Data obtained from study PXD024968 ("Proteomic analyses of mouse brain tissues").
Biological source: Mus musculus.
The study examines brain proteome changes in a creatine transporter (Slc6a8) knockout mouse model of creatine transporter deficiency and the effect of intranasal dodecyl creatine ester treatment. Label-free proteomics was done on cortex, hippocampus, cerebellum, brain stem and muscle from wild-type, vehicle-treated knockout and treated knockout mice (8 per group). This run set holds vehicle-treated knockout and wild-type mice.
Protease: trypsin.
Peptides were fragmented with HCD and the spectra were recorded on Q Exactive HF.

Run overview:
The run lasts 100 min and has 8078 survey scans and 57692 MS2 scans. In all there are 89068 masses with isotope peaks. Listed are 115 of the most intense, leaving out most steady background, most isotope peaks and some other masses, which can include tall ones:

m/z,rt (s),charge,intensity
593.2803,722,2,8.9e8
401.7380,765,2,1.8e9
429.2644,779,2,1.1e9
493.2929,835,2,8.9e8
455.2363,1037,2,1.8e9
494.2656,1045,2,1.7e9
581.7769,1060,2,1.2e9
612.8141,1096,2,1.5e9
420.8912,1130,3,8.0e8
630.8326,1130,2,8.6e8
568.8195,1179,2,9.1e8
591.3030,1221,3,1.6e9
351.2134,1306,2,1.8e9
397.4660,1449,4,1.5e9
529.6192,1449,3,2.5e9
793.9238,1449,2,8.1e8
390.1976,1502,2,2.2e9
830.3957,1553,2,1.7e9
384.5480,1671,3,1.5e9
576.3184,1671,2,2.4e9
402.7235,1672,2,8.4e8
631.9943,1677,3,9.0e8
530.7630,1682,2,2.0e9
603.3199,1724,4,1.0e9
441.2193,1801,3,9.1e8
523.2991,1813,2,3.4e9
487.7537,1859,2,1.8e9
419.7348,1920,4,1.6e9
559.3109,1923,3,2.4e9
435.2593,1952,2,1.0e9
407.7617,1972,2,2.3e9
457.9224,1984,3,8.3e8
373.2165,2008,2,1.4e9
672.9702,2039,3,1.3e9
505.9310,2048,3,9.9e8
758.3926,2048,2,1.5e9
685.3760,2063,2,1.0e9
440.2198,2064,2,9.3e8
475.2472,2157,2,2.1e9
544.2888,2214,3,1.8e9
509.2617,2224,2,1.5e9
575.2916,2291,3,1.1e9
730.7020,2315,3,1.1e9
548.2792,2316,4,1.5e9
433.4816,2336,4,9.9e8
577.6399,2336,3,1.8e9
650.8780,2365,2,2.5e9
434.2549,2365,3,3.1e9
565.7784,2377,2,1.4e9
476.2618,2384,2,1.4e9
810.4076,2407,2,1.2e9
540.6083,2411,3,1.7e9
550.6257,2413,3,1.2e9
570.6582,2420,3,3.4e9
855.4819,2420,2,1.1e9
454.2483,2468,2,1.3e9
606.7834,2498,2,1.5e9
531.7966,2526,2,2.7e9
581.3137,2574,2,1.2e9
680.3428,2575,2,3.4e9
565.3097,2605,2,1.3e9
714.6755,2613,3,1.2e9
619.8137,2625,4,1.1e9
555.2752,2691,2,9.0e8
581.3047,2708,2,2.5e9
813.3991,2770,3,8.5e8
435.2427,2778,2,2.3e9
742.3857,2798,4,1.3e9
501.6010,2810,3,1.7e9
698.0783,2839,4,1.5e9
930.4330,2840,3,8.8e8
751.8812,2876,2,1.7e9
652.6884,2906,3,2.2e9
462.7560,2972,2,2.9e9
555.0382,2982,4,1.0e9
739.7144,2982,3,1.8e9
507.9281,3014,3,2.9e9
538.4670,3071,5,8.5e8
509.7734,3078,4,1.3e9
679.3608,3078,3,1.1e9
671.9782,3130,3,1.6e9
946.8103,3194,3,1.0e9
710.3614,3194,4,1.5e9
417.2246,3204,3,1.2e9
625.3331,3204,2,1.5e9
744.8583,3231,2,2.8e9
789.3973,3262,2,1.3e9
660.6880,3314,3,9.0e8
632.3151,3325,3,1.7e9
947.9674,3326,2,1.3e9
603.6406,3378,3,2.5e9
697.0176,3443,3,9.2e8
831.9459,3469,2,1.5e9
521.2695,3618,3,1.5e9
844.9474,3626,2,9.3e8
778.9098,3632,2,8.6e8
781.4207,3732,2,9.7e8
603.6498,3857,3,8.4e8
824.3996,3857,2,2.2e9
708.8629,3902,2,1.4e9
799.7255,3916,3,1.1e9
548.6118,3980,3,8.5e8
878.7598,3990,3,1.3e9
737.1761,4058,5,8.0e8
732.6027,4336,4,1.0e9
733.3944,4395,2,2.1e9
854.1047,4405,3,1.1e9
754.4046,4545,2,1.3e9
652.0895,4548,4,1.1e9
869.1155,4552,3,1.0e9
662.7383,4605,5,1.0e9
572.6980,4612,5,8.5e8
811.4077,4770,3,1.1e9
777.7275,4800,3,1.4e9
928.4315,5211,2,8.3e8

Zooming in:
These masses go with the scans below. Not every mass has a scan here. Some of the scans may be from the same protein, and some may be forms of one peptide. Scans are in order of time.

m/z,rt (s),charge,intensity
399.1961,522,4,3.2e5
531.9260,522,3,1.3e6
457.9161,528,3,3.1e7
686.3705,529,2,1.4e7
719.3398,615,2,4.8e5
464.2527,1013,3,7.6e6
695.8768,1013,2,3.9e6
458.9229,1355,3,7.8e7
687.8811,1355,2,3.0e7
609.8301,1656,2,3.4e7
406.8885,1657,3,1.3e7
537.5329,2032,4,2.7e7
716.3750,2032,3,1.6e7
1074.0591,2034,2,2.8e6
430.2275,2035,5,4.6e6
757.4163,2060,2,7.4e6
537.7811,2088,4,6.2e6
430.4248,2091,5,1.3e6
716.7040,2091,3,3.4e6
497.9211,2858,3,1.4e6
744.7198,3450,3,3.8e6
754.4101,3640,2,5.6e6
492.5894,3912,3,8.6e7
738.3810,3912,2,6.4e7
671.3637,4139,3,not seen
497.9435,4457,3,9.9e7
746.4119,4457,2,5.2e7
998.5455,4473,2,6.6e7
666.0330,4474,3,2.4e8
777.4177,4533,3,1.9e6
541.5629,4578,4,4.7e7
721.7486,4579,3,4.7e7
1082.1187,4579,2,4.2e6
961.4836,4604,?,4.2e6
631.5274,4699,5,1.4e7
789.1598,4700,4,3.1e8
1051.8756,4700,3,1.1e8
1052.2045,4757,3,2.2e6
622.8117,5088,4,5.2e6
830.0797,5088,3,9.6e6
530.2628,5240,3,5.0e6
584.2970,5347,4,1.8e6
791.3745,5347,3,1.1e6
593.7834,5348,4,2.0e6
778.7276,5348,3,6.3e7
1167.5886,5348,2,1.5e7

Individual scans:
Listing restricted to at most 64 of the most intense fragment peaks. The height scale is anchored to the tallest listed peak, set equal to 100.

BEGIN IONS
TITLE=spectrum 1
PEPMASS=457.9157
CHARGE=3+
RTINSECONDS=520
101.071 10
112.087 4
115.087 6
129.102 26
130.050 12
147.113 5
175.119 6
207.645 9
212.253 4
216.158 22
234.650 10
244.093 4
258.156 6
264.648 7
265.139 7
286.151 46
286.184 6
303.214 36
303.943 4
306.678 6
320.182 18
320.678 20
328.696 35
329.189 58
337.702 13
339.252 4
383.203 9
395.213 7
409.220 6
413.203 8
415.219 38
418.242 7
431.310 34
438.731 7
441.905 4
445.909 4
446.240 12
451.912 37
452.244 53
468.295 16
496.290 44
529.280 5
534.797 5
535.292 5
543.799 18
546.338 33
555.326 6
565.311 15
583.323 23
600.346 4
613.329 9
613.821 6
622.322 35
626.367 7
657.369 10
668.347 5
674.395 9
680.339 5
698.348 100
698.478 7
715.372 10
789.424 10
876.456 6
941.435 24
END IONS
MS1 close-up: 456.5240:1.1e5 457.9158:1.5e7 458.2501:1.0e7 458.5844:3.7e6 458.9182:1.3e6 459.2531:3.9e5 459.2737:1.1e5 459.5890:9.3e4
Marked peaks: y(1) +K 147.11, y(2) +R 303.21, y(3) +K 431.31, y(3)(2+) 216.16, y(4) +D 546.34, y(5) +Q 674.40, y(5)(2+) 337.70, y(6) +D 789.42, y(6)(2+) 395.21, y(7) +S 876.46, y(7)(2+) 438.73, y(9)(2+) +PL 543.80, b(1) +(+42.01)-S 130.05, b(2) +R 286.15, b(3) +P 383.20, b(4) +L 496.29, b(5) +S 583.32, b(6) +D 698.35, b(8) +QD 941.44, y(1)-H2O 129.10, y(2)-NH3 286.18, y(3)-NH3(2+) 207.65, y(5)-NH3 657.37, y(5)-H2O(2+) 328.70, y(5)-NH3(2+) 329.19, y(9)-H2O(2+) 534.80, y(9)-NH3(2+) 535.29, b(5)-H2O 565.31, b(6)-H2O 680.34, a(2) 258.16, a(4) 468.30, a(5) 555.33, precursor-H2O(3+) 451.91, precursor-NH3(3+) 452.24, int DQ 244.09, int PLSD 413.20, immonium Q 101.07, immonium R-NH3 112.09
Best candidate: (+42.01)-SRPLSDQDKRK, near certain, 99%
Protein: Glycogen phosphorylase, muscle form (Pygm, Q9WUB3)

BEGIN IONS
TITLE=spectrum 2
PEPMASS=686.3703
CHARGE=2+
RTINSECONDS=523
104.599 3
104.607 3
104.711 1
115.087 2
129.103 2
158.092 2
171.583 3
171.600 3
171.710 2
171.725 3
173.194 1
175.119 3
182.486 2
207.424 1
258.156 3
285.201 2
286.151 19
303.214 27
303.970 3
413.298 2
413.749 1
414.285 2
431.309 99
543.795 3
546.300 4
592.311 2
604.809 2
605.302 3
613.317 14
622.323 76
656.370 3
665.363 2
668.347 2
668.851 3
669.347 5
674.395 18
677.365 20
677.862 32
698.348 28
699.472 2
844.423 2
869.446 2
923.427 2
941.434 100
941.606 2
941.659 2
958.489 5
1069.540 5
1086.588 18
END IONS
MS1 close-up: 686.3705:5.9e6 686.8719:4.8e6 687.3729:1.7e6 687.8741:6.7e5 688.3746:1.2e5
The same neutral mass as scan 1, at another charge and at about the same time. The peaks in common include scan 1's b(2), b(6), b(8), y(2), y(3), y(5) and y(9)(2+).
Marked peaks: y(2) +RK 303.21, y(3) +K 431.31, y(5) +QD 674.40, y(9) 1086.59, y(9)(2+) 543.80, b(2) +(+42.01)-SR 286.15, b(6) 698.35, b(8) +QD 941.43, b(10)(2+) +KR 613.32, y(1)-H2O 129.10, y(2)-H2O 285.20, y(3)-H2O 413.30, y(3)-NH3 414.29, b(8)-H2O 923.43, b(10)-NH3(2+) 604.81, a(2) 258.16, precursor-H2O(2+) 677.37, precursor-NH3(2+) 677.86
Best candidate: (+42.01)-SRPLSDQDKRK, near certain, 99%
Protein: Glycogen phosphorylase, muscle form (Pygm, Q9WUB3)

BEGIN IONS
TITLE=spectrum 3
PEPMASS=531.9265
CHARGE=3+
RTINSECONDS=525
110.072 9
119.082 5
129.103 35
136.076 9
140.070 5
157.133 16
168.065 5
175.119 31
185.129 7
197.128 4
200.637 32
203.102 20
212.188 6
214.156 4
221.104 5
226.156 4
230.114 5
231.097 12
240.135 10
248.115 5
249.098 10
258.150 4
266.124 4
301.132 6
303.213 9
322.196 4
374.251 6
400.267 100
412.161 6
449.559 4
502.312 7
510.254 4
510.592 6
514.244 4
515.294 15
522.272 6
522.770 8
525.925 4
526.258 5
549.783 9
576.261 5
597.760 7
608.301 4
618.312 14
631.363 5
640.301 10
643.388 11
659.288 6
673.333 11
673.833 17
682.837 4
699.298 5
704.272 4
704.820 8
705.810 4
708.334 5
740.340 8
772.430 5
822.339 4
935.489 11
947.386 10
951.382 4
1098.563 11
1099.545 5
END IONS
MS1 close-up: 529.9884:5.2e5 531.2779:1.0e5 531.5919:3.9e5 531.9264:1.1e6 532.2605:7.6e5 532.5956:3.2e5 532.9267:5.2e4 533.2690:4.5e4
Marked peaks: y(1) +R 175.12, y(2) +K 303.21, y(3) +P 400.27, y(3)(2+) 200.64, y(4) +D 515.29, y(4)(2+) 258.15, y(5) +K 643.39, y(5)(2+) 322.20, y(6) +E 772.43, y(7) +Y 935.49, y(8) +Y 1098.56, y(8)(2+) 549.78, y(9)(2+) +H 618.31, y(10)(2+) +Q(+0.98) 682.84, b(2) +TQ 230.11, b(5) +Q(+0.98)HY 659.29, b(6) +Y 822.34, b(7) +E 951.38, b(9)(2+) +KD 597.76, y(10)-H2O(2+) 673.83, precursor-H2O(3+) 525.93, precursor-NH3(3+) 526.26, int PK 226.16, int HY 301.13, immonium H 110.07, immonium Y 136.08
Best candidate: TQQ(+0.98)HYYEKDPKR, very likely, 85%; or TQ(+0.98)QHYYEKDPKR, long shot, 15%
Protein: Glycogen phosphorylase, muscle form (Pygm, Q9WUB3)

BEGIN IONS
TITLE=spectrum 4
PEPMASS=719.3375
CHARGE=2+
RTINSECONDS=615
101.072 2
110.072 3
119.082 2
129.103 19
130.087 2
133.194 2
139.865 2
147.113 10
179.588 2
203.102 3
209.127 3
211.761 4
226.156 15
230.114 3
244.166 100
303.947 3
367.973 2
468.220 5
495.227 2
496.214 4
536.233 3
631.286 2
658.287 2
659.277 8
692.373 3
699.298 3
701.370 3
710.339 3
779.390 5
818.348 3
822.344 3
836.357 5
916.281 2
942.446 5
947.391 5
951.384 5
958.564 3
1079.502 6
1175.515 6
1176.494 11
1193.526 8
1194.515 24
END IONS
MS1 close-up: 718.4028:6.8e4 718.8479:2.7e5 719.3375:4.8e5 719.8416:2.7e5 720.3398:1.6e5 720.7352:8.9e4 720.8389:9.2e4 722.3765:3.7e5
Relative to scan 3, the neutral mass is about 156.10 Da lighter. Recurring here: scan 3's b(2), b(5), b(6) and b(7). Shifted by that mass: that scan's y(2) to 147.11 (y(1) here), y(3) to 244.17 (y(2) here), y(7) to 779.39 (y(6) here), y(8) to 942.45 (y(7) here).
Marked peaks: y(1) +K 147.11, y(2) +P 244.17, y(6) 779.39, y(7) +Y 942.45, y(8) +H 1079.50, b(2) +TQ 230.11, b(4) +Q(+0.98)H 496.21, b(5) +Y 659.28, b(6) +Y 822.34, b(7) +E 951.38, b(9) +KD 1194.52, y(1)-H2O 129.10, y(1)-NH3 130.09, y(2)-H2O 226.16, b(9)-H2O 1176.49, a(4) 468.22, a(5) 631.29, precursor-H2O(2+) 710.34, int YEKD 536.23, immonium Q 101.07, immonium H 110.07
Best candidate: TQQ(+0.98)HYYEKDPK, very likely, 85%; or TQ(+0.98)QHYYEKDPK, long shot, 10%
Protein: Glycogen phosphorylase, muscle form (Pygm, Q9WUB3)

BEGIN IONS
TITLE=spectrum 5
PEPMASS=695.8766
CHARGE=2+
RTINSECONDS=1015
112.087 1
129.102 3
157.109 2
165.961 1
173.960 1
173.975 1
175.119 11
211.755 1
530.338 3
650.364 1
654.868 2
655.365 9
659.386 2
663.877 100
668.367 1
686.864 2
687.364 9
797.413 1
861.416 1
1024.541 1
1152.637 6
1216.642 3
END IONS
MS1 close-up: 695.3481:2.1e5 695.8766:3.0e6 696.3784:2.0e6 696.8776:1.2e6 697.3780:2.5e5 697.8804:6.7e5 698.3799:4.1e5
Marked peaks: y(1) +R 175.12, y(5) 530.34, y(6) +E 659.39, b(7) 861.42, b(11) 1216.64, y(1)-H2O 157.11, b(7)-CH4SO 797.41, b(10)-CH4SO 1024.54, b(11)-CH4SO 1152.64, precursor-CH4SO(2+) 663.88, precursor-H2O(2+) 686.86, precursor-NH3(2+) 687.36, immonium R-NH3 112.09
Best candidate: RM(+15.99)SLVEEGAVKR, very likely, 90%
Protein: Glycogen phosphorylase, muscle form (Pygm, Q9WUB3)

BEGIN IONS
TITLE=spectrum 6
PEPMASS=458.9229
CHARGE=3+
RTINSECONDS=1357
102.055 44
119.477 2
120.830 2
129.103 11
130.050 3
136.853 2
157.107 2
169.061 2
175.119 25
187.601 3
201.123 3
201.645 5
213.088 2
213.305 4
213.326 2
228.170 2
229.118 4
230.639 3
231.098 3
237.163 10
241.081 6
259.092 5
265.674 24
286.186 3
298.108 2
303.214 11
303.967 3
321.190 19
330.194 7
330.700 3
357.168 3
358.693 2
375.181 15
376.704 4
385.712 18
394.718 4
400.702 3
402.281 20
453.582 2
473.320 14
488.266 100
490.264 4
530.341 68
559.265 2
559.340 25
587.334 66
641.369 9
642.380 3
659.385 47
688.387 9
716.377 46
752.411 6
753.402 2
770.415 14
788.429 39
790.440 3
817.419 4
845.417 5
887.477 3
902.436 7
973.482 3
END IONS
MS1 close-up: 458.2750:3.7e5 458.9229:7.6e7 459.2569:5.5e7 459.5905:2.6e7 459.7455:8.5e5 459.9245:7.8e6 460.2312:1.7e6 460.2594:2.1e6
Relative to scan 5, this peptide measures about 15.99 Da lighter. The peaks in common include that scan's y(1), y(5) and y(6). Moved by the same mass: scan 5's b(7) to 845.42.
Marked peaks: y(1) +R 175.12, y(2) +K 303.21, y(3) +V 402.28, y(3)(2+) 201.65, y(4) +A 473.32, y(4)(2+) 237.16, y(5) +G 530.34, y(5)(2+) 265.67, y(6) +E 659.39, y(6)(2+) 330.19, y(7) +E 788.43, y(7)(2+) 394.72, b(3) +RMS 375.18, b(4) +L 488.27, b(5) +V 587.33, b(6) +E 716.38, b(6)(2+) 358.69, b(7) +E 845.42, b(8) +G 902.44, b(9) +A 973.48, y(1)-H2O 157.11, y(2)-NH3 286.19, y(6)-H2O 641.37, y(6)-H2O(2+) 321.19, y(7)-H2O 770.42, y(7)-H2O(2+) 385.71, b(3)-H2O 357.17, a(5) 559.34, a(6) 688.39, a(7) 817.42, int SL 201.12, int VK 228.17, int VE 229.12, int EE-CO 231.10, int EE-H2O 241.08, int EE 259.09, immonium E 102.06
Best candidate: RMSLVEEGAVKR, near certain, 99%
Protein: Glycogen phosphorylase, muscle form (Pygm, Q9WUB3)

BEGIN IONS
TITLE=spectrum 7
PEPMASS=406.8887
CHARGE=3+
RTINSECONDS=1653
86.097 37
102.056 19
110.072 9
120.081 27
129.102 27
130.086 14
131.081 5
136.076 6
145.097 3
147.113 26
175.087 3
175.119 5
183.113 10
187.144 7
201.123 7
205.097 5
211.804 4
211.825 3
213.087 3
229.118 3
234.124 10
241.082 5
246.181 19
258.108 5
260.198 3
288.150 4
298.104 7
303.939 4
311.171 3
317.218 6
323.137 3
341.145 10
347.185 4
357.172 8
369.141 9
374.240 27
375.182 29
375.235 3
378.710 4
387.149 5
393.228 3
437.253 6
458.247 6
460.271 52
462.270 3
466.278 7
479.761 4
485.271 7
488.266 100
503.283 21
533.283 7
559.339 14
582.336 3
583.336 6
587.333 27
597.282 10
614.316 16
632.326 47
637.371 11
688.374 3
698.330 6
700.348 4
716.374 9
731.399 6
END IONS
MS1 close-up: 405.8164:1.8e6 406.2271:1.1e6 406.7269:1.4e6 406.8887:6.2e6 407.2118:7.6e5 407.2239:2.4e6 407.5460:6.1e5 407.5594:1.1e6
Compared with scan 6, this peptide measures about 156.10 Da lighter. Shared peaks include scan 6's b(3), b(4), b(5) and b(6). Shifted by that mass: that scan's y(2) to 147.11 (y(1) here), y(3) to 246.18 (y(2) here), y(4) to 317.22 (y(3) here), y(5) to 374.24 (y(4) here), y(6) to 503.28 (y(5) here).
Marked peaks: y(1) +K 147.11, y(2) +V 246.18, y(3) +A 317.22, y(4) +G 374.24, y(5) +E 503.28, y(6) +E 632.33, y(7) +V 731.40, b(2) +RM 288.15, b(3) +S 375.18, b(4) +L 488.27, b(5) +V 587.33, b(6) +E 716.37, y(1)-H2O 129.10, y(1)-NH3 130.09, y(5)-H2O 485.27, y(6)-H2O 614.32, b(3)-H2O 357.17, a(3) 347.19, a(4) 460.27, a(5) 559.34, int SL-H2O 183.11, int SL 201.12, int VE 229.12, int EGA 258.11, int EEGA 387.15, immonium L/I 86.10, immonium E 102.06
Best candidate: RMSLVEEGAVK, near certain, 99%
Protein: Glycogen phosphorylase, muscle form (Pygm, Q9WUB3)

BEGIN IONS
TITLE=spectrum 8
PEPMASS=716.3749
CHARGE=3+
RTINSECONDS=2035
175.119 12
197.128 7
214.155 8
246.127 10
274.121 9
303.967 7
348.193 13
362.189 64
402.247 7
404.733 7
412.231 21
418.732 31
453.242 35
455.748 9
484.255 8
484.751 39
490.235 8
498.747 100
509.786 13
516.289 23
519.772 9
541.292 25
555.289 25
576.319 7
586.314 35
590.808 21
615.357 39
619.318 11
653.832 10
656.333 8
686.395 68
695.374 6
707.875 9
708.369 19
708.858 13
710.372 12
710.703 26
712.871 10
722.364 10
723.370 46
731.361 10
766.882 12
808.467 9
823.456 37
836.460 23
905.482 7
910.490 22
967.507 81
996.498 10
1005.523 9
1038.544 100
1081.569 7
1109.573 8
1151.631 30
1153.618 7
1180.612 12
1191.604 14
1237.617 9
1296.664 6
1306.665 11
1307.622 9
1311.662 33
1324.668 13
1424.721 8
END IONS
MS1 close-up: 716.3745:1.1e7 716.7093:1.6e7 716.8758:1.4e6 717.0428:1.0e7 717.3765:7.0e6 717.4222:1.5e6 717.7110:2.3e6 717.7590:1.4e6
Marked peaks: y(1) +R 175.12, y(4) +GVA 402.25, y(5) +N 516.29, y(6) +V 615.36, y(7) +A 686.40, y(8) +H 823.46, y(8)(2+) 412.23, y(9) +S 910.49, y(9)(2+) 455.75, y(10) +G 967.51, y(10)(2+) 484.26, y(11) +A 1038.54, y(11)(2+) 519.77, y(12) +I 1151.63, y(12)(2+) 576.32, y(13) +C(+57.02) 1311.66, y(13)(2+) 656.33, y(14)(2+) +L 712.87, b(5) 586.31, b(6) +H 723.37, b(6)(2+) 362.19, b(7) +L 836.46, b(7)(2+) 418.73, b(8) +C(+57.02) 996.50, b(8)(2+) 498.75, b(9) +I 1109.57, b(9)(2+) 555.29, b(10) +A 1180.61, b(10)(2+) 590.81, b(11) +G 1237.62, b(11)(2+) 619.32, b(12) +S 1324.67, b(13)(2+) +H 731.36, b(14)(2+) +A 766.88, b(8)-NH3(2+) 490.24, b(12)-H2O 1306.67, b(12)-NH3 1307.62, b(12)-H2O(2+) 653.83, b(13)-H2O(2+) 722.36, a(6) 695.37, a(7) 808.47, a(9) 1081.57, a(12) 1296.66, precursor-H2O(3+) 710.37, precursor-NH3(3+) 710.70, int LC(+57.02)-CO 246.13, int LC(+57.02) 274.12
Best candidate: RINMAHLC(+57.02)IAGSHAVNGVAR, near certain, 99%
Protein: Glycogen phosphorylase, muscle form (Pygm, Q9WUB3)

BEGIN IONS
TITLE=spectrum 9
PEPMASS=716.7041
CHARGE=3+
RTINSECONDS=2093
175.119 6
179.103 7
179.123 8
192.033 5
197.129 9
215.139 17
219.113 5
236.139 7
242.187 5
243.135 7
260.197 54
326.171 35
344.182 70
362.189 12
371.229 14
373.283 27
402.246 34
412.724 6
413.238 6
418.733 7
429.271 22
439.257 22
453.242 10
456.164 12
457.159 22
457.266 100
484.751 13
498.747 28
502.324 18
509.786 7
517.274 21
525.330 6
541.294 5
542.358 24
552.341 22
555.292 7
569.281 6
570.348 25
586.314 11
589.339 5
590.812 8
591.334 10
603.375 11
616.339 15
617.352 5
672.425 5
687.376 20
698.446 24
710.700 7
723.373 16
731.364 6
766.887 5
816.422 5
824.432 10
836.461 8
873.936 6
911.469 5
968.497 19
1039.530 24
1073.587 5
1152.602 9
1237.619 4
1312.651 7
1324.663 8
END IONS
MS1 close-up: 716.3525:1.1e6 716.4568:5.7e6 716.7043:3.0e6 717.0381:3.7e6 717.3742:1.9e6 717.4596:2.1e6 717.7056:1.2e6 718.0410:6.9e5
Relative to scan 8, this peptide measures about 0.99 Da heavier. The peaks in common include that scan's b(9)(2+), b(10)(2+), b(11), b(12), b(13)(2+), b(14)(2+), y(1) and y(4). Moved by the same mass, divided by the ion's charge: scan 8's y(5) to 517.27, y(6) to 616.34, y(7) to 687.38, y(8) to 824.43, y(8)(2+) to 412.72.
Marked peaks: y(1) +R 175.12, y(4) +GVA 402.25, y(5) +N(+0.98) 517.27, y(6) +V 616.34, y(7) +A 687.38, y(8) +H 824.43, y(8)(2+) 412.72, y(9) +S 911.47, y(10) +G 968.50, y(10)(2+) 484.75, y(11) +A 1039.53, y(12) +I 1152.60, y(13) +C(+57.02) 1312.65, b(5) 586.31, b(6) +H 723.37, b(6)(2+) 362.19, b(7) +L 836.46, b(7)(2+) 418.73, b(8)(2+) +C(+57.02) 498.75, b(9)(2+) +I 555.29, b(10)(2+) +A 590.81, b(11) +G 1237.62, b(12) +S 1324.66, b(13)(2+) +H 731.36, b(14)(2+) +A 766.89, b(15)(2+) +V 816.42, b(16)(2+) +N(+0.98) 873.94, b(5)-NH3 569.28, precursor-H2O(3+) 710.70
Best candidate: RINMAHLC(+57.02)IAGSHAVN(+0.98)GVAR, near certain, 99%
Protein: Glycogen phosphorylase, muscle form (Pygm, Q9WUB3)

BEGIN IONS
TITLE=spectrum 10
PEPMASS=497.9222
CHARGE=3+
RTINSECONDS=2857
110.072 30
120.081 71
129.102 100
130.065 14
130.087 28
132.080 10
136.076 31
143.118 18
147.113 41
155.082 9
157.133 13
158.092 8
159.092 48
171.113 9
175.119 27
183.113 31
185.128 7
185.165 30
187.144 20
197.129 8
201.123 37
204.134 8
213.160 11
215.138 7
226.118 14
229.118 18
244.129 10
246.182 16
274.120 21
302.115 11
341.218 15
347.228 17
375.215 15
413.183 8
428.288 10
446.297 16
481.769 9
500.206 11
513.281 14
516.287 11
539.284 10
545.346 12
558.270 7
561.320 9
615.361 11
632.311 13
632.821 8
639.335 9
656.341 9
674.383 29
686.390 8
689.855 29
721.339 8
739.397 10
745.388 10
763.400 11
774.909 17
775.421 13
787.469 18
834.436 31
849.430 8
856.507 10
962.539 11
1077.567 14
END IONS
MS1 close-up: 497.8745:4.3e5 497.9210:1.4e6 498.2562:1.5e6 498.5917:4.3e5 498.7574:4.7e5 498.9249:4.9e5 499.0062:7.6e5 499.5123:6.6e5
Marked peaks: y(1) +K 147.11, y(2) +V 246.18, y(3) +T 347.23, y(4) +V 446.30, y(5) +D 561.32, y(6) +W(+15.99) 763.40, y(7) +A 834.44, y(8) +K 962.54, y(8)(2+) 481.77, y(9) +D 1077.57, y(9)(2+) 539.28, b(2) +LD 229.12, y(1)-H2O 129.10, y(1)-NH3 130.09, y(4)-H2O 428.29, y(4)-NH3(2+) 215.14, y(6)-H2O 745.39, a(2) 201.12, immonium W 159.09
Best candidate: LDWDKAW(+15.99)DVTVK, very likely, 90%
Protein: Glycogen phosphorylase, muscle form (Pygm, Q9WUB3)

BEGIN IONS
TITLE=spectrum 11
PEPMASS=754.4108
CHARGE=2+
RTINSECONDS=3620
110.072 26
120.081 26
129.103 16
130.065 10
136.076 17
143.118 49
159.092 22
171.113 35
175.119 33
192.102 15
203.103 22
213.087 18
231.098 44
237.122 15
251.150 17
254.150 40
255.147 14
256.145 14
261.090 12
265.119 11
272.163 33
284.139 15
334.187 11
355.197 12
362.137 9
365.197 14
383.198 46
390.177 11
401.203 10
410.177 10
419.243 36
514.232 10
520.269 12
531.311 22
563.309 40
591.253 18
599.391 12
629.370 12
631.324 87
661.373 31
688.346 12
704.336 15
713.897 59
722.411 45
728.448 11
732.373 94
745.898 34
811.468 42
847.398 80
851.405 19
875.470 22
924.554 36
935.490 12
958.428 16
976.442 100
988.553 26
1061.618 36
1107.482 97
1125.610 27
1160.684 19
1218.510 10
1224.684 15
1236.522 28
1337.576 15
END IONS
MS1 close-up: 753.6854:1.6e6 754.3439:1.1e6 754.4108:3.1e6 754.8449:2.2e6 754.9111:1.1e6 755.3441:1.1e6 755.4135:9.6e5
Marked peaks: y(1) +R 175.12, y(5) 599.39, y(7) +M(+15.99)E 875.47, y(8) +L 988.55, y(9) +H 1125.61, y(9)(2+) 563.31, y(10) +V 1224.68, y(11)(2+) +P 661.37, b(2) +WP 284.14, b(4) +VH 520.27, y(2)-NH3 255.15, y(7)-CH4SO 811.47, y(8)-CH4SO 924.55, y(9)-CH4SO 1061.62, y(9)-CH4SO(2+) 531.31, y(10)-CH4SO 1160.68, y(11)-CH4SO(2+) 629.37, b(3)-H2O 365.20, a(2) 256.15, precursor-CH4SO(2+) 722.41, precursor-NH3(2+) 745.90, int PVH 334.19, immonium H 110.07, immonium W 159.09
Best candidate: WPVHLM(+15.99)ETLLPR, near certain, 99%
Protein: Glycogen phosphorylase, muscle form (Pygm, Q9WUB3)
Likely interfering peptide: YTPSGQSGAAASESLFISNHAY, charge 3, m/z 753.35; its peaks: b(2) 265.12, y(3) 390.18, y(5) 591.25, y(6) 704.34, y(7) 851.41

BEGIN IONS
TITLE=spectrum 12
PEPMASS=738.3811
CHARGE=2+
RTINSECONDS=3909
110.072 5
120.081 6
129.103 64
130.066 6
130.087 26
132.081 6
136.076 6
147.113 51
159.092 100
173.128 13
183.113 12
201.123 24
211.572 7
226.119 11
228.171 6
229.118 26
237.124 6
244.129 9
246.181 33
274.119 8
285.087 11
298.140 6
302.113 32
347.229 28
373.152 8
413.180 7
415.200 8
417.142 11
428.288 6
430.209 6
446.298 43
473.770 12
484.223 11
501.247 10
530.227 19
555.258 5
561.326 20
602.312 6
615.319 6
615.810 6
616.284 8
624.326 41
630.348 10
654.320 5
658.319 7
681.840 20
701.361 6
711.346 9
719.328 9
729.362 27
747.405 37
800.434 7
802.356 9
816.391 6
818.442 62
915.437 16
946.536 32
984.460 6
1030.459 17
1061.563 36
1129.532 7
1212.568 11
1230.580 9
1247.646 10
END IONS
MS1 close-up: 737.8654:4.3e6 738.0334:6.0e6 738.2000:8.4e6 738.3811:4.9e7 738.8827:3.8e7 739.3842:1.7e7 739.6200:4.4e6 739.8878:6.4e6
Against scan 10, this peptide measures about 16.00 Da lighter. Recurring here: scan 10's b(2), y(1), y(2), y(3), y(4) and y(5). Shifted by that mass, divided by the ion's charge: scan 10's y(6) to 747.41, y(7) to 818.44, y(8) to 946.54, y(8)(2+) to 473.77, y(9) to 1061.56.
Marked peaks: y(1) +K 147.11, y(2) +V 246.18, y(3) +T 347.23, y(4) +V 446.30, y(5) +D 561.33, y(6) +W 747.41, y(7) +A 818.44, y(8) +K 946.54, y(8)(2+) 473.77, y(9) +D 1061.56, y(10) +W 1247.65, y(10)(2+) 624.33, y(11)(2+) +D 681.84, b(2) +LD 229.12, b(3) +W 415.20, b(4) +D 530.23, b(5) +K 658.32, b(6) +A 729.36, b(7) +W 915.44, b(8) +D 1030.46, b(9) +V 1129.53, b(10) +T 1230.58, y(1)-H2O 129.10, y(1)-NH3 130.09, y(2)-H2O 228.17, y(4)-H2O 428.29, y(7)-H2O 800.43, y(10)-H2O(2+) 615.32, y(10)-NH3(2+) 615.81, b(6)-H2O 711.35, b(10)-H2O 1212.57, a(2) 201.12, a(6) 701.36, int DK 244.13, int DW-CO 274.12, int DW 302.11, int AWD 373.15, int DWD 417.14, int WDK 430.21, int WDKA 501.25, immonium W 159.09
Best candidate: LDWDKAWDVTVK, near certain, 99%
Protein: Glycogen phosphorylase, muscle form (Pygm, Q9WUB3)

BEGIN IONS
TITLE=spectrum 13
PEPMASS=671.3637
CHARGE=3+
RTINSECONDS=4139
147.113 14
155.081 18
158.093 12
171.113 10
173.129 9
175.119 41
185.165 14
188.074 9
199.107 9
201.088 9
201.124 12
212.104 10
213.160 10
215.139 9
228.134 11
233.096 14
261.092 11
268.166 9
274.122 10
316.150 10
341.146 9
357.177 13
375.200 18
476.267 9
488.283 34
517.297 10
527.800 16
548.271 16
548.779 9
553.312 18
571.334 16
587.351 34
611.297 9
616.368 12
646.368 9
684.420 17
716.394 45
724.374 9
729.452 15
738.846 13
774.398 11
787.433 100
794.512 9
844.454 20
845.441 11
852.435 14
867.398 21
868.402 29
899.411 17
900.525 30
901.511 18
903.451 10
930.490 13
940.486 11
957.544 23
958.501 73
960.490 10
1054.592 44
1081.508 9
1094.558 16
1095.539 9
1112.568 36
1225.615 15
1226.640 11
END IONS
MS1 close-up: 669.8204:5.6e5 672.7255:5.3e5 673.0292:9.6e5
Marked peaks: y(1) +R 175.12, y(3) +AE 375.20, y(4) +I 488.28, y(5) +V 587.35, y(6) +E 716.39, y(7) +A 787.43, y(8) +L 900.53, y(9) +G 957.54, y(10) +P 1054.59, y(10)(2+) 527.80, b(4) 571.33, b(5) +L 684.42, b(6) +C(+57.02) 844.45, b(7) +N 958.50, b(9) +PG 1112.57, y(1)-NH3 158.09, b(7)-H2O 940.49, b(9)-H2O 1094.56, b(9)-NH3 1095.54, b(9)-NH3(2+) 548.27, int PG 155.08, int GL 171.11, int LV-CO 185.17, int AE 201.09, int NP 212.10, int LV 213.16, int PGL 268.17, int LC(+57.02) 274.12
Best candidate: RW(+15.99)LVLC(+57.02)NPGLAEVIAER, likely, 70%; or other, long shot, 30%
Protein: Glycogen phosphorylase, muscle form (Pygm, Q9WUB3), if the peptide is right

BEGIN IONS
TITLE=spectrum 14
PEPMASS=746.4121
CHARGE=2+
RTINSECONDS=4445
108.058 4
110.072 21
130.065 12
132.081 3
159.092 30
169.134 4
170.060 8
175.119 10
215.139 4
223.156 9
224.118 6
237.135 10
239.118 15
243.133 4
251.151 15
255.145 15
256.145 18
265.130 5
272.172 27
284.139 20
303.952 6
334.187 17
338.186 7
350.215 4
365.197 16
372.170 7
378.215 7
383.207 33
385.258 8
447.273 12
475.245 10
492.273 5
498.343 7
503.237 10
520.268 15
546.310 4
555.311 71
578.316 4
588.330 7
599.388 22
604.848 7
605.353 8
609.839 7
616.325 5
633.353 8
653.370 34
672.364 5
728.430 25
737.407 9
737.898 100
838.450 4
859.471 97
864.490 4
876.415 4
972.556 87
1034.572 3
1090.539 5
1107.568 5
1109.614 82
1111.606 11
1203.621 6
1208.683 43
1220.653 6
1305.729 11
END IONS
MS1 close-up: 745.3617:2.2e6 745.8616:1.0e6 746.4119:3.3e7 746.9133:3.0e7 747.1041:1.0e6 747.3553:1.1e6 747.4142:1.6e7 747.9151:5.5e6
Compared with scan 11, the neutral mass is about 16.00 Da lighter. The peaks in common include scan 11's b(2), b(4), y(1) and y(5). Moved by the same mass, divided by the ion's charge: that scan's y(7) to 859.47, y(8) to 972.56, y(9) to 1109.61, y(9)(2+) to 555.31, y(10) to 1208.68.
Marked peaks: y(1) +R 175.12, y(2) +P 272.17, y(3) +L 385.26, y(4) +L 498.34, y(5) +T 599.39, y(6) +E 728.43, y(7) +M 859.47, y(8) +L 972.56, y(9) +H 1109.61, y(9)(2+) 555.31, y(10) +V 1208.68, y(10)(2+) 604.85, y(11) +P 1305.73, y(11)(2+) 653.37, b(2) +WP 284.14, b(3) +V 383.21, b(4) +H 520.27, b(5) +L 633.35, b(9) 1107.57, b(10) +L 1220.65, y(2)-NH3 255.15, y(9)-H2O(2+) 546.31, b(3)-H2O 365.20, a(2) 256.15, a(4) 492.27, a(5) 605.35, precursor-H2O(2+) 737.41, precursor-NH3(2+) 737.90, int TL 215.14, int HL-CO 223.16, int VH 237.14, int HL 251.15, int PVH 334.19, int PVHL 447.27, int PVHLM 578.32, immonium H 110.07, immonium W 159.09
Best candidate: WPVHLMETLLPR, near certain, 99%
Protein: Glycogen phosphorylase, muscle form (Pygm, Q9WUB3)

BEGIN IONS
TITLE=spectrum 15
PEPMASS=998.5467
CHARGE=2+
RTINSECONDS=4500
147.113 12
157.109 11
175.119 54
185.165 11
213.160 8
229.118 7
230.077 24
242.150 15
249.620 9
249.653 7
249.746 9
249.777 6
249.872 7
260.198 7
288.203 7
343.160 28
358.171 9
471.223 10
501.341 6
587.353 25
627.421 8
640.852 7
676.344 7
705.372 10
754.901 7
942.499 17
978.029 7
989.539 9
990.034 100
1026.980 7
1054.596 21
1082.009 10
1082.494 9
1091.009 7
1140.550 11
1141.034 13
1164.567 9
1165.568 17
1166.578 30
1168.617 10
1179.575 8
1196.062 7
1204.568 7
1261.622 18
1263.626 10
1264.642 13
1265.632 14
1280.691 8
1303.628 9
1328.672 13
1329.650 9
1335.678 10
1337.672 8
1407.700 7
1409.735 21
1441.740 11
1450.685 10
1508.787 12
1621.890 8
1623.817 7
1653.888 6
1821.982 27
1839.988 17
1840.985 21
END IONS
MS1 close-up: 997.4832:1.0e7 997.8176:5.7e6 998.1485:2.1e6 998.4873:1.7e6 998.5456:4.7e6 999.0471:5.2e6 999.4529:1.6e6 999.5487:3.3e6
Marked peaks: y(1) +R 175.12, y(5) 587.35, y(10) 1054.60, y(11) +N 1168.62, y(12) +C(+57.02) 1328.67, y(13) +L 1441.74, y(15) +LV 1653.89, y(16) +W 1839.99, b(7) 942.50, b(11) 1280.69, b(11)(2+) 640.85, b(12) +E 1409.74, b(12)(2+) 705.37, b(13) +V 1508.79, b(13)(2+) 754.90, b(14) +I 1621.89, b(16) +AE 1821.98, y(1)-H2O 157.11, y(3)-NH3 358.17, precursor-H2O(2+) 989.54, precursor-NH3(2+) 990.03, int LV-CO 185.17, int LV 213.16, int EV 229.12, int GLA 242.15, y(16)+i 1840.99
Best candidate: RWLVLC(+57.02)NPGLAEVIAER, near certain, 99%
Protein: Glycogen phosphorylase, muscle form (Pygm, Q9WUB3)

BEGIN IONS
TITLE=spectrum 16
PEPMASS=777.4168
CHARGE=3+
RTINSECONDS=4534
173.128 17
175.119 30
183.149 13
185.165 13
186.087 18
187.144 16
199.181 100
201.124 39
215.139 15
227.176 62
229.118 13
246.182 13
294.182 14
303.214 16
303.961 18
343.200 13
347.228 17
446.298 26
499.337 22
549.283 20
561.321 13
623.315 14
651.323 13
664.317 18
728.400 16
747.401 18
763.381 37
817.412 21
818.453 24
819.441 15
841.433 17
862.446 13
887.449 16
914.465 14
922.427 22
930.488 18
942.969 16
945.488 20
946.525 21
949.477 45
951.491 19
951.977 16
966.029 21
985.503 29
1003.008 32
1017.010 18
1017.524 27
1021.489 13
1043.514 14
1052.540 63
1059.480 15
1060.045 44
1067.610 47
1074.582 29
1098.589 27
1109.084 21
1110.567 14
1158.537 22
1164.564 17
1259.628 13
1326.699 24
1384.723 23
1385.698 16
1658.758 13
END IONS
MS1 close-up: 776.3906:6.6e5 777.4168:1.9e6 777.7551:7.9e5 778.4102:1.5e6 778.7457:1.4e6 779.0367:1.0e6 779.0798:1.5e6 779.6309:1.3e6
Compared with scan 10, the neutral mass is about 838.48 Da heavier. The peaks in common include scan 10's y(2), y(3), y(4) and y(5). Moved by the same mass: scan 10's b(2) to 1067.61 (b(9) here).
Marked peaks: y(2) +VK 246.18, y(3) +T 347.23, y(4) +V 446.30, y(5) +D 561.32, y(6) +W 747.40, y(7) +A 818.45, y(8) +K 946.53, y(15)(2+) 945.49, y(16)(2+) +D 1003.01, y(17)(2+) +V 1052.54, y(18)(2+) +L 1109.08, b(2) +IL 227.18, b(9) 1067.61, b(11) +W(+15.99)D 1384.72, b(15)(2+) 942.97, y(4)-NH3(2+) 215.14, y(10)-H2O(2+) 623.32, a(2) 199.18
Best candidate: ILVDLERLDW(+15.99)DKAWDVTVK, likely, 75%; or other, long shot, 25%
Protein: Glycogen phosphorylase, muscle form (Pygm, Q9WUB3), if the peptide is right

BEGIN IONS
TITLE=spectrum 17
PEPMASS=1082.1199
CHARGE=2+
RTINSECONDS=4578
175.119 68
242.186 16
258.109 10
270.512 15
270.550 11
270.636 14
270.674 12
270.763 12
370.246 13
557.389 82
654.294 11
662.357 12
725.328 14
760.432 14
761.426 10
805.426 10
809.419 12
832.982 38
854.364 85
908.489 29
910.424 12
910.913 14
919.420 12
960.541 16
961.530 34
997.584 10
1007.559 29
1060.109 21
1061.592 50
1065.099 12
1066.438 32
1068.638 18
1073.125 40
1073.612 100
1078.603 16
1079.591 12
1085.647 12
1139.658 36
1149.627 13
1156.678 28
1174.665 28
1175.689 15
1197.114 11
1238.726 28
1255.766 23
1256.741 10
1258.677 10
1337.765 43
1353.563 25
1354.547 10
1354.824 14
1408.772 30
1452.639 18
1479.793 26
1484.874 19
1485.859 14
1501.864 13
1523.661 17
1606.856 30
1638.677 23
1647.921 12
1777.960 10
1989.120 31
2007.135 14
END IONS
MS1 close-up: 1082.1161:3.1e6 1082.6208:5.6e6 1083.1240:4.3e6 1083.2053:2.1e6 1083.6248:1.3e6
Marked peaks: y(1) +R 175.12, y(4) +IIR 557.39, y(9) 1085.65, y(10) +A 1156.68, y(11) +V 1255.77, y(12) +V 1354.82, y(14)(2+) +YF 832.98, y(16)(2+) +QE 961.53, b(2) +LK 242.19, b(3) +Q 370.25, b(5) +EY 662.36, b(6) +F 809.42, b(7) +V 908.49, b(8) +V 1007.56, b(9) +A 1078.60, b(10) +A 1149.63, b(14) 1606.86, b(17) +IIR 1989.12, y(8)-NH3 997.58, y(10)-NH3 1139.66, y(11)-NH3 1238.73, y(13)-NH3 1484.87, y(14)-NH3 1647.92, precursor-H2O(2+) 1073.13, precursor-NH3(2+) 1073.61, int QE 258.11
Best candidate: LKQEYFVVAATLQDIIRR, near certain, 99%
Protein: Glycogen phosphorylase, muscle form (Pygm, Q9WUB3) (or a close relative)

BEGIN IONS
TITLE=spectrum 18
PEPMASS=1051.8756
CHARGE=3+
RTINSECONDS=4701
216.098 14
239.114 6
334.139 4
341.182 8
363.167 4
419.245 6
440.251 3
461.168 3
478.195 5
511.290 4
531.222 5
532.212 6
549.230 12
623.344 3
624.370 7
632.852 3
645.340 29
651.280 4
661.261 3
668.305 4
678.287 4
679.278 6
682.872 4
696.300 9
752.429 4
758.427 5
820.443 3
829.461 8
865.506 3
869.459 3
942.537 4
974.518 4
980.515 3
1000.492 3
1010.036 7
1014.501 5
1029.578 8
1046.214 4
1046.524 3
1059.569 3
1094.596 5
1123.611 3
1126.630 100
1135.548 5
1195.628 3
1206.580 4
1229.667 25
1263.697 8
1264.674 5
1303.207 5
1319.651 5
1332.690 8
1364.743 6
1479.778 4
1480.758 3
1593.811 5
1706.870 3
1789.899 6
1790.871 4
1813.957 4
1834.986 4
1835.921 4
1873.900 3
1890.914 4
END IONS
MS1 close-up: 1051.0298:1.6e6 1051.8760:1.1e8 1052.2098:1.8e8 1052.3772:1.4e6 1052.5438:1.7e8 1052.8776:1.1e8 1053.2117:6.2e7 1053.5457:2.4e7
Marked peaks: y(3) +LMR 419.25, y(5) +PE 645.34, y(6) +I 758.43, y(7) +A 829.46, y(8) +L 942.54, y(9) +S 1029.58, y(10) +P 1126.63, y(11) +H 1263.70, y(12) +T 1364.74, y(12)(2+) 682.87, y(13) +D 1479.78, y(14) +N 1593.81, y(15) +L 1706.87, y(17)(2+) +IQ 974.52, y(18)(2+) +A 1010.04, y(19)(2+) +V 1059.57, y(20)(2+) +K 1123.61, y(22)(2+) +PD 1229.67, y(23)(2+) +F 1303.21, b(2) +TN 216.10, b(3) +F 363.17, b(4) +D 478.20, b(5) +A 549.23, b(6) +F 696.30, b(10) 1135.55, b(11) +A 1206.58, b(12) +I 1319.65, b(16) 1789.90, b(17) +T 1890.91, b(18)(2+) +H 1014.50, y(11)-H2O(2+) 623.34, b(4)-NH3 461.17, b(5)-H2O 531.22, b(5)-NH3 532.21, b(6)-H2O 678.29, b(6)-NH3 679.28, b(17)-NH3 1873.90, a(6) 668.31, precursor-NH3(3+) 1046.21, int TH 239.11, int FDA 334.14, int PDK 341.18, int PDKV 440.25, int PDKVA 511.29, int PDKVAI 624.37
Best candidate: TNFDAFPDKVAIQLNDTHPSLAIPELMR, near certain, 99%
Protein: Glycogen phosphorylase, muscle form (Pygm, Q9WUB3)

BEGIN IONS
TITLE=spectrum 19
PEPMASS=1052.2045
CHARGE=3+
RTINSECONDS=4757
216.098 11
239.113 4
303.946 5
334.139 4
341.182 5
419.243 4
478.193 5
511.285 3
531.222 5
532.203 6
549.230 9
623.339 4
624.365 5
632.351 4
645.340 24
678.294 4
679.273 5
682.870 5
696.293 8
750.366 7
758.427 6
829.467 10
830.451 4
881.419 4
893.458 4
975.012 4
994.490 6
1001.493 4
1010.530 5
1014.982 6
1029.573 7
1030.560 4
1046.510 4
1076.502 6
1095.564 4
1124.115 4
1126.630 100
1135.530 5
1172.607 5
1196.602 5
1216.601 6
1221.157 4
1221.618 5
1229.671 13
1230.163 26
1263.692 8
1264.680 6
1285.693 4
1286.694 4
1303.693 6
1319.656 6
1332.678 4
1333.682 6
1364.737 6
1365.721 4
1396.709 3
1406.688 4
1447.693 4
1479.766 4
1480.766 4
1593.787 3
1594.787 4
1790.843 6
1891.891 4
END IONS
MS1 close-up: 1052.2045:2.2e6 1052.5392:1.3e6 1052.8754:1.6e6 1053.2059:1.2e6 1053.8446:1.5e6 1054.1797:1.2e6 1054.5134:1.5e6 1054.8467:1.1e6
Compared with scan 18, the neutral mass is about 0.99 Da heavier. The peaks in common include scan 18's y(6), y(7), y(9), y(10), y(11), y(12), y(12)(2+) and y(13). Moved by the same mass, divided by the ion's charge: that scan's b(17) to 1891.89, b(18)(2+) to 1014.98, y(14) to 1594.79, y(17)(2+) to 975.01, y(18)(2+) to 1010.53.
Marked peaks: y(3) +LMR 419.24, y(5) +PE 645.34, y(6) +I 758.43, y(7) +A 829.47, y(9) +SL 1029.57, y(10) +P 1126.63, y(11) +H 1263.69, y(11)(2+) 632.35, y(12) +T 1364.74, y(12)(2+) 682.87, y(13) +D 1479.77, y(14) +N(+0.98) 1594.79, y(17)(2+) +IQL 975.01, y(18)(2+) +A 1010.53, y(20)(2+) +KV 1124.12, y(22)(2+) +PD 1230.16, y(23)(2+) +F 1303.69, y(25)(2+) +DA 1396.71, b(2) +TN 216.10, b(4) +FD 478.19, b(5) +A 549.23, b(6) +F 696.29, b(10) 1135.53, b(12) +AI 1319.66, b(16) 1790.84, b(17) +T 1891.89, b(18)(2+) +H 1014.98, y(11)-H2O(2+) 623.34, y(21)-H2O(2+) 1172.61, y(22)-H2O(2+) 1221.16, y(22)-NH3(2+) 1221.62, b(5)-H2O 531.22, b(5)-NH3 532.20, b(6)-H2O 678.29, b(6)-NH3 679.27, precursor-NH3(3+) 1046.51, int TH 239.11, int FDA 334.14, int PDK 341.18, int PDKVA 511.29, y(13)+i 1480.77
Best candidate: TNFDAFPDKVAIQLN(+0.98)DTHPSLAIPELMR, very likely, 85%; or TNFDAFPDKVAIQ(+0.98)LNDTHPSLAIPELMR, long shot, 15%
Protein: Glycogen phosphorylase, muscle form (Pygm, Q9WUB3)

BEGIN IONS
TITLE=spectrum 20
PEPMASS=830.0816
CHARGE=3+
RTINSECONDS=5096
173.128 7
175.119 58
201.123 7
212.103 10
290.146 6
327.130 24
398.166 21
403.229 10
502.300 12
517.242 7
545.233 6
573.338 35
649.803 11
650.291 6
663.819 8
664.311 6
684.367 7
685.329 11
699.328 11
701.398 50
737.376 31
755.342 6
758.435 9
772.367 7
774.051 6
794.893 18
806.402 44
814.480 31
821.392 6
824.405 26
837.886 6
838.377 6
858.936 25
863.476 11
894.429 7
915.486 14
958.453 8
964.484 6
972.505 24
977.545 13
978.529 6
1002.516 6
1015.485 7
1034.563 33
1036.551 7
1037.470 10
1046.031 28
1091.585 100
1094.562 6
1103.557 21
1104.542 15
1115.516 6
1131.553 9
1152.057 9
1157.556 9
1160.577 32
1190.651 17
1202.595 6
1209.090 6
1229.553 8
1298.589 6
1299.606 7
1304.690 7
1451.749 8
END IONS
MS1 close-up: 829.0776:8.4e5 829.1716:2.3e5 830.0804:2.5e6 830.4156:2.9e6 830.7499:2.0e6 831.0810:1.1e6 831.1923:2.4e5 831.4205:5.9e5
Marked peaks: y(1) +R 175.12, y(2) +D 290.15, y(3) +L 403.23, y(4) +V 502.30, y(5) +A 573.34, y(6) +Q 701.40, y(7) +I 814.48, y(8) +Y 977.55, y(9) +G 1034.56, y(10) +G 1091.59, y(11) +V 1190.65, y(12) +N 1304.69, y(13) +F 1451.75, y(14)(2+) +D(+21.98) 794.89, y(15)(2+) +K 858.94, y(16)(2+) +L 915.49, y(17)(2+) +N 972.51, y(18)(2+) +F 1046.03, y(19)(2+) +D 1103.56, y(20)(2+) +N 1160.58, y(20)(3+) 774.05, y(21)(2+) +P 1209.09, y(21)(3+) 806.40, b(4) 398.17, b(5) +F 545.23, b(7) +NL 772.37, b(9) +KD(+21.98) 1037.47, b(11) +FN 1298.59, b(11)(2+) 649.80, b(12)(2+) +V 699.33, b(15)(2+) +GGY 837.89, b(16)(2+) +I 894.43, b(17)(2+) +Q 958.45, b(21)(2+) 1157.56, y(6)-NH3 684.37, y(19)-H2O(2+) 1094.56, y(20)-NH3(2+) 1152.06, b(7)-NH3 755.34, a(5) 517.24, precursor-NH3(3+) 824.41, int PN 212.10, int PND 327.13
Best candidate: APNDFNLKDFNVGGYIQAVLDR with a sodium ion in place of a proton (+21.982 Da) (unlocalised), very likely, 90%
Protein: Glycogen phosphorylase, muscle form (Pygm, Q9WUB3)

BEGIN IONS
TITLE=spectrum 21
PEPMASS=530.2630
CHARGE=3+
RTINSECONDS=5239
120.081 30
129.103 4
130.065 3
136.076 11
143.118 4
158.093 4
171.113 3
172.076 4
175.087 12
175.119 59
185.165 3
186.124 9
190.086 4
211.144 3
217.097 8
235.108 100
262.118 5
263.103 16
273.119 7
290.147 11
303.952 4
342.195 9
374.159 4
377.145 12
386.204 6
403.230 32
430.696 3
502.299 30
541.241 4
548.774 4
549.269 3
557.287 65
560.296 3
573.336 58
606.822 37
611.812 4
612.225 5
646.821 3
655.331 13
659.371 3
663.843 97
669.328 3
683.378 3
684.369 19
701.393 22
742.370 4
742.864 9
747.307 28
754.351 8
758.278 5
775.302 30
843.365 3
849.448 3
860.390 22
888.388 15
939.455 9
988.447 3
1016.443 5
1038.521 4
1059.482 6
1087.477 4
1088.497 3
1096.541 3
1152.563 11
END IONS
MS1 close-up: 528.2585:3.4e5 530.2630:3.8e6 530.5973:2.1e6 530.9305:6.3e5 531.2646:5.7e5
Marked peaks: nothing assigned
Best candidate: not identified

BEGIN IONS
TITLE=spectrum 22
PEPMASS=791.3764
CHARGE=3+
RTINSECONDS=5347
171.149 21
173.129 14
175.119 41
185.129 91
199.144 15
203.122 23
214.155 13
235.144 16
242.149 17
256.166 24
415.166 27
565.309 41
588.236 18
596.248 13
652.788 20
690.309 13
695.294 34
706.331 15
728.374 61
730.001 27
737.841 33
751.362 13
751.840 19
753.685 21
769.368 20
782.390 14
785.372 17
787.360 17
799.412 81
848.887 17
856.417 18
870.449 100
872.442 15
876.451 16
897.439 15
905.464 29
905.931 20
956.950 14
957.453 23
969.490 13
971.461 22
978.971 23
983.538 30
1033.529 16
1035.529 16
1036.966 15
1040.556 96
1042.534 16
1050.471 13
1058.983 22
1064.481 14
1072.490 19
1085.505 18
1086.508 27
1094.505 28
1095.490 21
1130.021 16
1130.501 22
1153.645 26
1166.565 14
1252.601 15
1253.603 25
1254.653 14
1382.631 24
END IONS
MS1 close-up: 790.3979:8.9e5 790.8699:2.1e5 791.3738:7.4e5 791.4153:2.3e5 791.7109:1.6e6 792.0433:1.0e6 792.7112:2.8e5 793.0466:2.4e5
Marked peaks: y(1) +R 175.12, y(5) 565.31, y(6) +Y 728.37, y(7) +A 799.41, y(8) +A 870.45, y(9) +L 983.54, y(10) +G 1040.56, y(11) +L 1153.65, y(16)(2+) 848.89, y(18)(2+) +FL 978.97, y(19)(2+) +C(+57.02) 1058.98, y(20)(2+) +A 1094.51, y(20)(3+) 730.00, y(21)(2+) +A 1130.02, y(21)(3+) 753.69, b(2) +LA 185.13, b(3) +A 256.17, y(7)-NH3 782.39, y(19)-NH3(2+) 1050.47, y(20)-H2O(2+) 1085.51, precursor-H2O(3+) 785.37, int GLA 242.15
Best candidate: LAAC(+57.02)FLDSMATLGLAAYGYGIR and a calcium ion in place of two protons (+37.947 Da), position not fixed by the fragments, very likely, 90%
Protein: Glycogen phosphorylase, muscle form (Pygm, Q9WUB3) (or a close relative)

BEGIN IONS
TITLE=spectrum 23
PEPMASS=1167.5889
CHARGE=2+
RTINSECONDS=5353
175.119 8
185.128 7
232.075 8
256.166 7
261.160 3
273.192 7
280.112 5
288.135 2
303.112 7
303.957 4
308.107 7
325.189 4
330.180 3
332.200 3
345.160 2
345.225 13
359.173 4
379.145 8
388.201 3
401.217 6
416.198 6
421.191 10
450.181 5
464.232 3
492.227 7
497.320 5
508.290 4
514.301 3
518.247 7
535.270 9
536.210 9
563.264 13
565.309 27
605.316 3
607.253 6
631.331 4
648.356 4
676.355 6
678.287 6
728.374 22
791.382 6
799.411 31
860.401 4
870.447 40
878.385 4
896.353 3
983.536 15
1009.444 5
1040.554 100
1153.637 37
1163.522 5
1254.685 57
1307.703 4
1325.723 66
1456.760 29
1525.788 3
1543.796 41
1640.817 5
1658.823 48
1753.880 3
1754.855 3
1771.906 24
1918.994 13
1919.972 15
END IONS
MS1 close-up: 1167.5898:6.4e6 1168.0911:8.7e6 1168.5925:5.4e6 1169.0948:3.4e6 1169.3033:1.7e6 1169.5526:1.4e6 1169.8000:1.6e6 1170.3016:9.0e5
Compared with scan 22, the neutral mass is about 37.94 Da lighter. The peaks in common include that scan's y(1), y(5), y(6), y(7), y(8), y(9), y(10) and y(11).
Marked peaks: y(1) +R 175.12, y(3) +GI 345.23, y(4) +Y 508.29, y(5) +G 565.31, y(6) +Y 728.37, y(7) +A 799.41, y(8) +A 870.45, y(9) +L 983.54, y(10) +G 1040.55, y(11) +L 1153.64, y(12) +T 1254.69, y(13) +A 1325.72, y(14) +M 1456.76, y(15) +S 1543.80, y(16) +D 1658.82, y(17) +L 1771.91, b(2) +LA 185.13, b(3) +A 256.17, b(4) +C(+57.02) 416.20, b(5) +F 563.26, b(6) +L 676.36, b(7) +D 791.38, b(9) +SM 1009.44, y(13)-H2O 1307.70, y(15)-H2O 1525.79, y(16)-H2O 1640.82, b(8)-H2O 860.40, b(11)-H2O 1163.52, a(4) 388.20, a(5) 535.27, a(6) 648.36, int AC(+57.02) 232.08, int FL 261.16, int C(+57.02)F-CO 280.11, int AAC(+57.02) 303.11, int C(+57.02)F 308.11, int AC(+57.02)F 379.15, int C(+57.02)FL 421.19, int AAC(+57.02)F 450.18, int AC(+57.02)FL 492.23
Best candidate: LAAC(+57.02)FLDSMATLGLAAYGYGIR, near certain, 99%
Protein: Glycogen phosphorylase, muscle form (Pygm, Q9WUB3) (or a close relative)

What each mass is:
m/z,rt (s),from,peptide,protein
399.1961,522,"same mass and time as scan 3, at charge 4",TQQ(+0.98)HYYEKDPKR (site uncertain),Pygm
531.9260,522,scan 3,TQQ(+0.98)HYYEKDPKR (site uncertain),Pygm
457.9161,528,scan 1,(+42.01)-SRPLSDQDKRK,Pygm
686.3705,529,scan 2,(+42.01)-SRPLSDQDKRK,Pygm
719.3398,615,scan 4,TQQ(+0.98)HYYEKDPK (site uncertain),Pygm
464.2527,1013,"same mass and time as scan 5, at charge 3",RM(+15.99)SLVEEGAVKR,Pygm
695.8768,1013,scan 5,RM(+15.99)SLVEEGAVKR,Pygm
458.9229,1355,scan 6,RMSLVEEGAVKR,Pygm
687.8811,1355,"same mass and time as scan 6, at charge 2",RMSLVEEGAVKR,Pygm
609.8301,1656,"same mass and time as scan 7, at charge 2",RMSLVEEGAVK,Pygm
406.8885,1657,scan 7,RMSLVEEGAVK,Pygm
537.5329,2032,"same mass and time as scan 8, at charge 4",RINMAHLC(+57.02)IAGSHAVNGVAR,Pygm
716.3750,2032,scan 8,RINMAHLC(+57.02)IAGSHAVNGVAR,Pygm
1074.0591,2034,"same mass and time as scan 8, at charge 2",RINMAHLC(+57.02)IAGSHAVNGVAR,Pygm
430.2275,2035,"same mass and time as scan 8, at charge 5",RINMAHLC(+57.02)IAGSHAVNGVAR,Pygm
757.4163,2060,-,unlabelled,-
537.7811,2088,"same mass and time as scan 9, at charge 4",RINMAHLC(+57.02)IAGSHAVN(+0.98)GVAR,Pygm
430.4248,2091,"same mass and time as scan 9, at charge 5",RINMAHLC(+57.02)IAGSHAVN(+0.98)GVAR,Pygm
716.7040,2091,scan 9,RINMAHLC(+57.02)IAGSHAVN(+0.98)GVAR,Pygm
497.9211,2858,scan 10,LDWDKAW(+15.99)DVTVK,Pygm
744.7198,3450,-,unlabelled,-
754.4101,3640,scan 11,WPVHLM(+15.99)ETLLPR,Pygm
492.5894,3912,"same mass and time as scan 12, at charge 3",LDWDKAWDVTVK,Pygm
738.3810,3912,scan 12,LDWDKAWDVTVK,Pygm
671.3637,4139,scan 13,RW(+15.99)LVLC(+57.02)NPGLAEVIAER (uncertain),"Pygm, if the peptide is right"
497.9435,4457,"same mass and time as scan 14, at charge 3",WPVHLMETLLPR,Pygm
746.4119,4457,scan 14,WPVHLMETLLPR,Pygm
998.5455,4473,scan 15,RWLVLC(+57.02)NPGLAEVIAER,Pygm
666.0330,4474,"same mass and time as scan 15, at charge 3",RWLVLC(+57.02)NPGLAEVIAER,Pygm
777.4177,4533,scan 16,ILVDLERLDW(+15.99)DKAWDVTVK (uncertain),"Pygm, if the peptide is right"
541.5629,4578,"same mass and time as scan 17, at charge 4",LKQEYFVVAATLQDIIRR,Pygm (or a close relative)
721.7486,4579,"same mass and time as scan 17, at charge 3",LKQEYFVVAATLQDIIRR,Pygm (or a close relative)
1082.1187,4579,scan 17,LKQEYFVVAATLQDIIRR,Pygm (or a close relative)
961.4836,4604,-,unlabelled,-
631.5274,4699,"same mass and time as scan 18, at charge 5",TNFDAFPDKVAIQLNDTHPSLAIPELMR,Pygm
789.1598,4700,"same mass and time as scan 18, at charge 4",TNFDAFPDKVAIQLNDTHPSLAIPELMR,Pygm
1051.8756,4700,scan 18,TNFDAFPDKVAIQLNDTHPSLAIPELMR,Pygm
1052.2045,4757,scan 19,TNFDAFPDKVAIQLN(+0.98)DTHPSLAIPELMR (site uncertain),Pygm
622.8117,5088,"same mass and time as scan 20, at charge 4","APNDFNLKDFNVGGYIQAVLDR plus a sodium ion in place of a proton (+21.982 Da), site not determined",Pygm
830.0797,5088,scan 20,"APNDFNLKDFNVGGYIQAVLDR plus a sodium ion in place of a proton (+21.982 Da), site not determined",Pygm
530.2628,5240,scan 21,unlabelled,-
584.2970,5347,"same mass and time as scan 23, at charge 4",LAAC(+57.02)FLDSMATLGLAAYGYGIR,Pygm (or a close relative)
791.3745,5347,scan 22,"LAAC(+57.02)FLDSMATLGLAAYGYGIR plus a calcium ion in place of two protons (+37.947 Da), site not determined",Pygm (or a close relative)
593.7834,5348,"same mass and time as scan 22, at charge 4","LAAC(+57.02)FLDSMATLGLAAYGYGIR plus a calcium ion in place of two protons (+37.947 Da), site not determined",Pygm (or a close relative)
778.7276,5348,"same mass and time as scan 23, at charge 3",LAAC(+57.02)FLDSMATLGLAAYGYGIR,Pygm (or a close relative)
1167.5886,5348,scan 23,LAAC(+57.02)FLDSMATLGLAAYGYGIR,Pygm (or a close relative)

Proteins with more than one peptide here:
- Scans 1, 2, 3, 4, 5, 6, 7, 8, 9, 10, 11, 12, 14, 15, 17, 18, 19, 20, 22 and 23: 13 peptides of Glycogen phosphorylase, muscle form (Pygm, Q9WUB3). These scans cover residues 2-12, 71-82, 140-161, 249-270, 294-311, 325-352, 360-371, 388-399, 428-458 and 491-507 of its 842 residues. 2 of the peptides could also come from a close relative. Scans 13 and 16 may belong here too.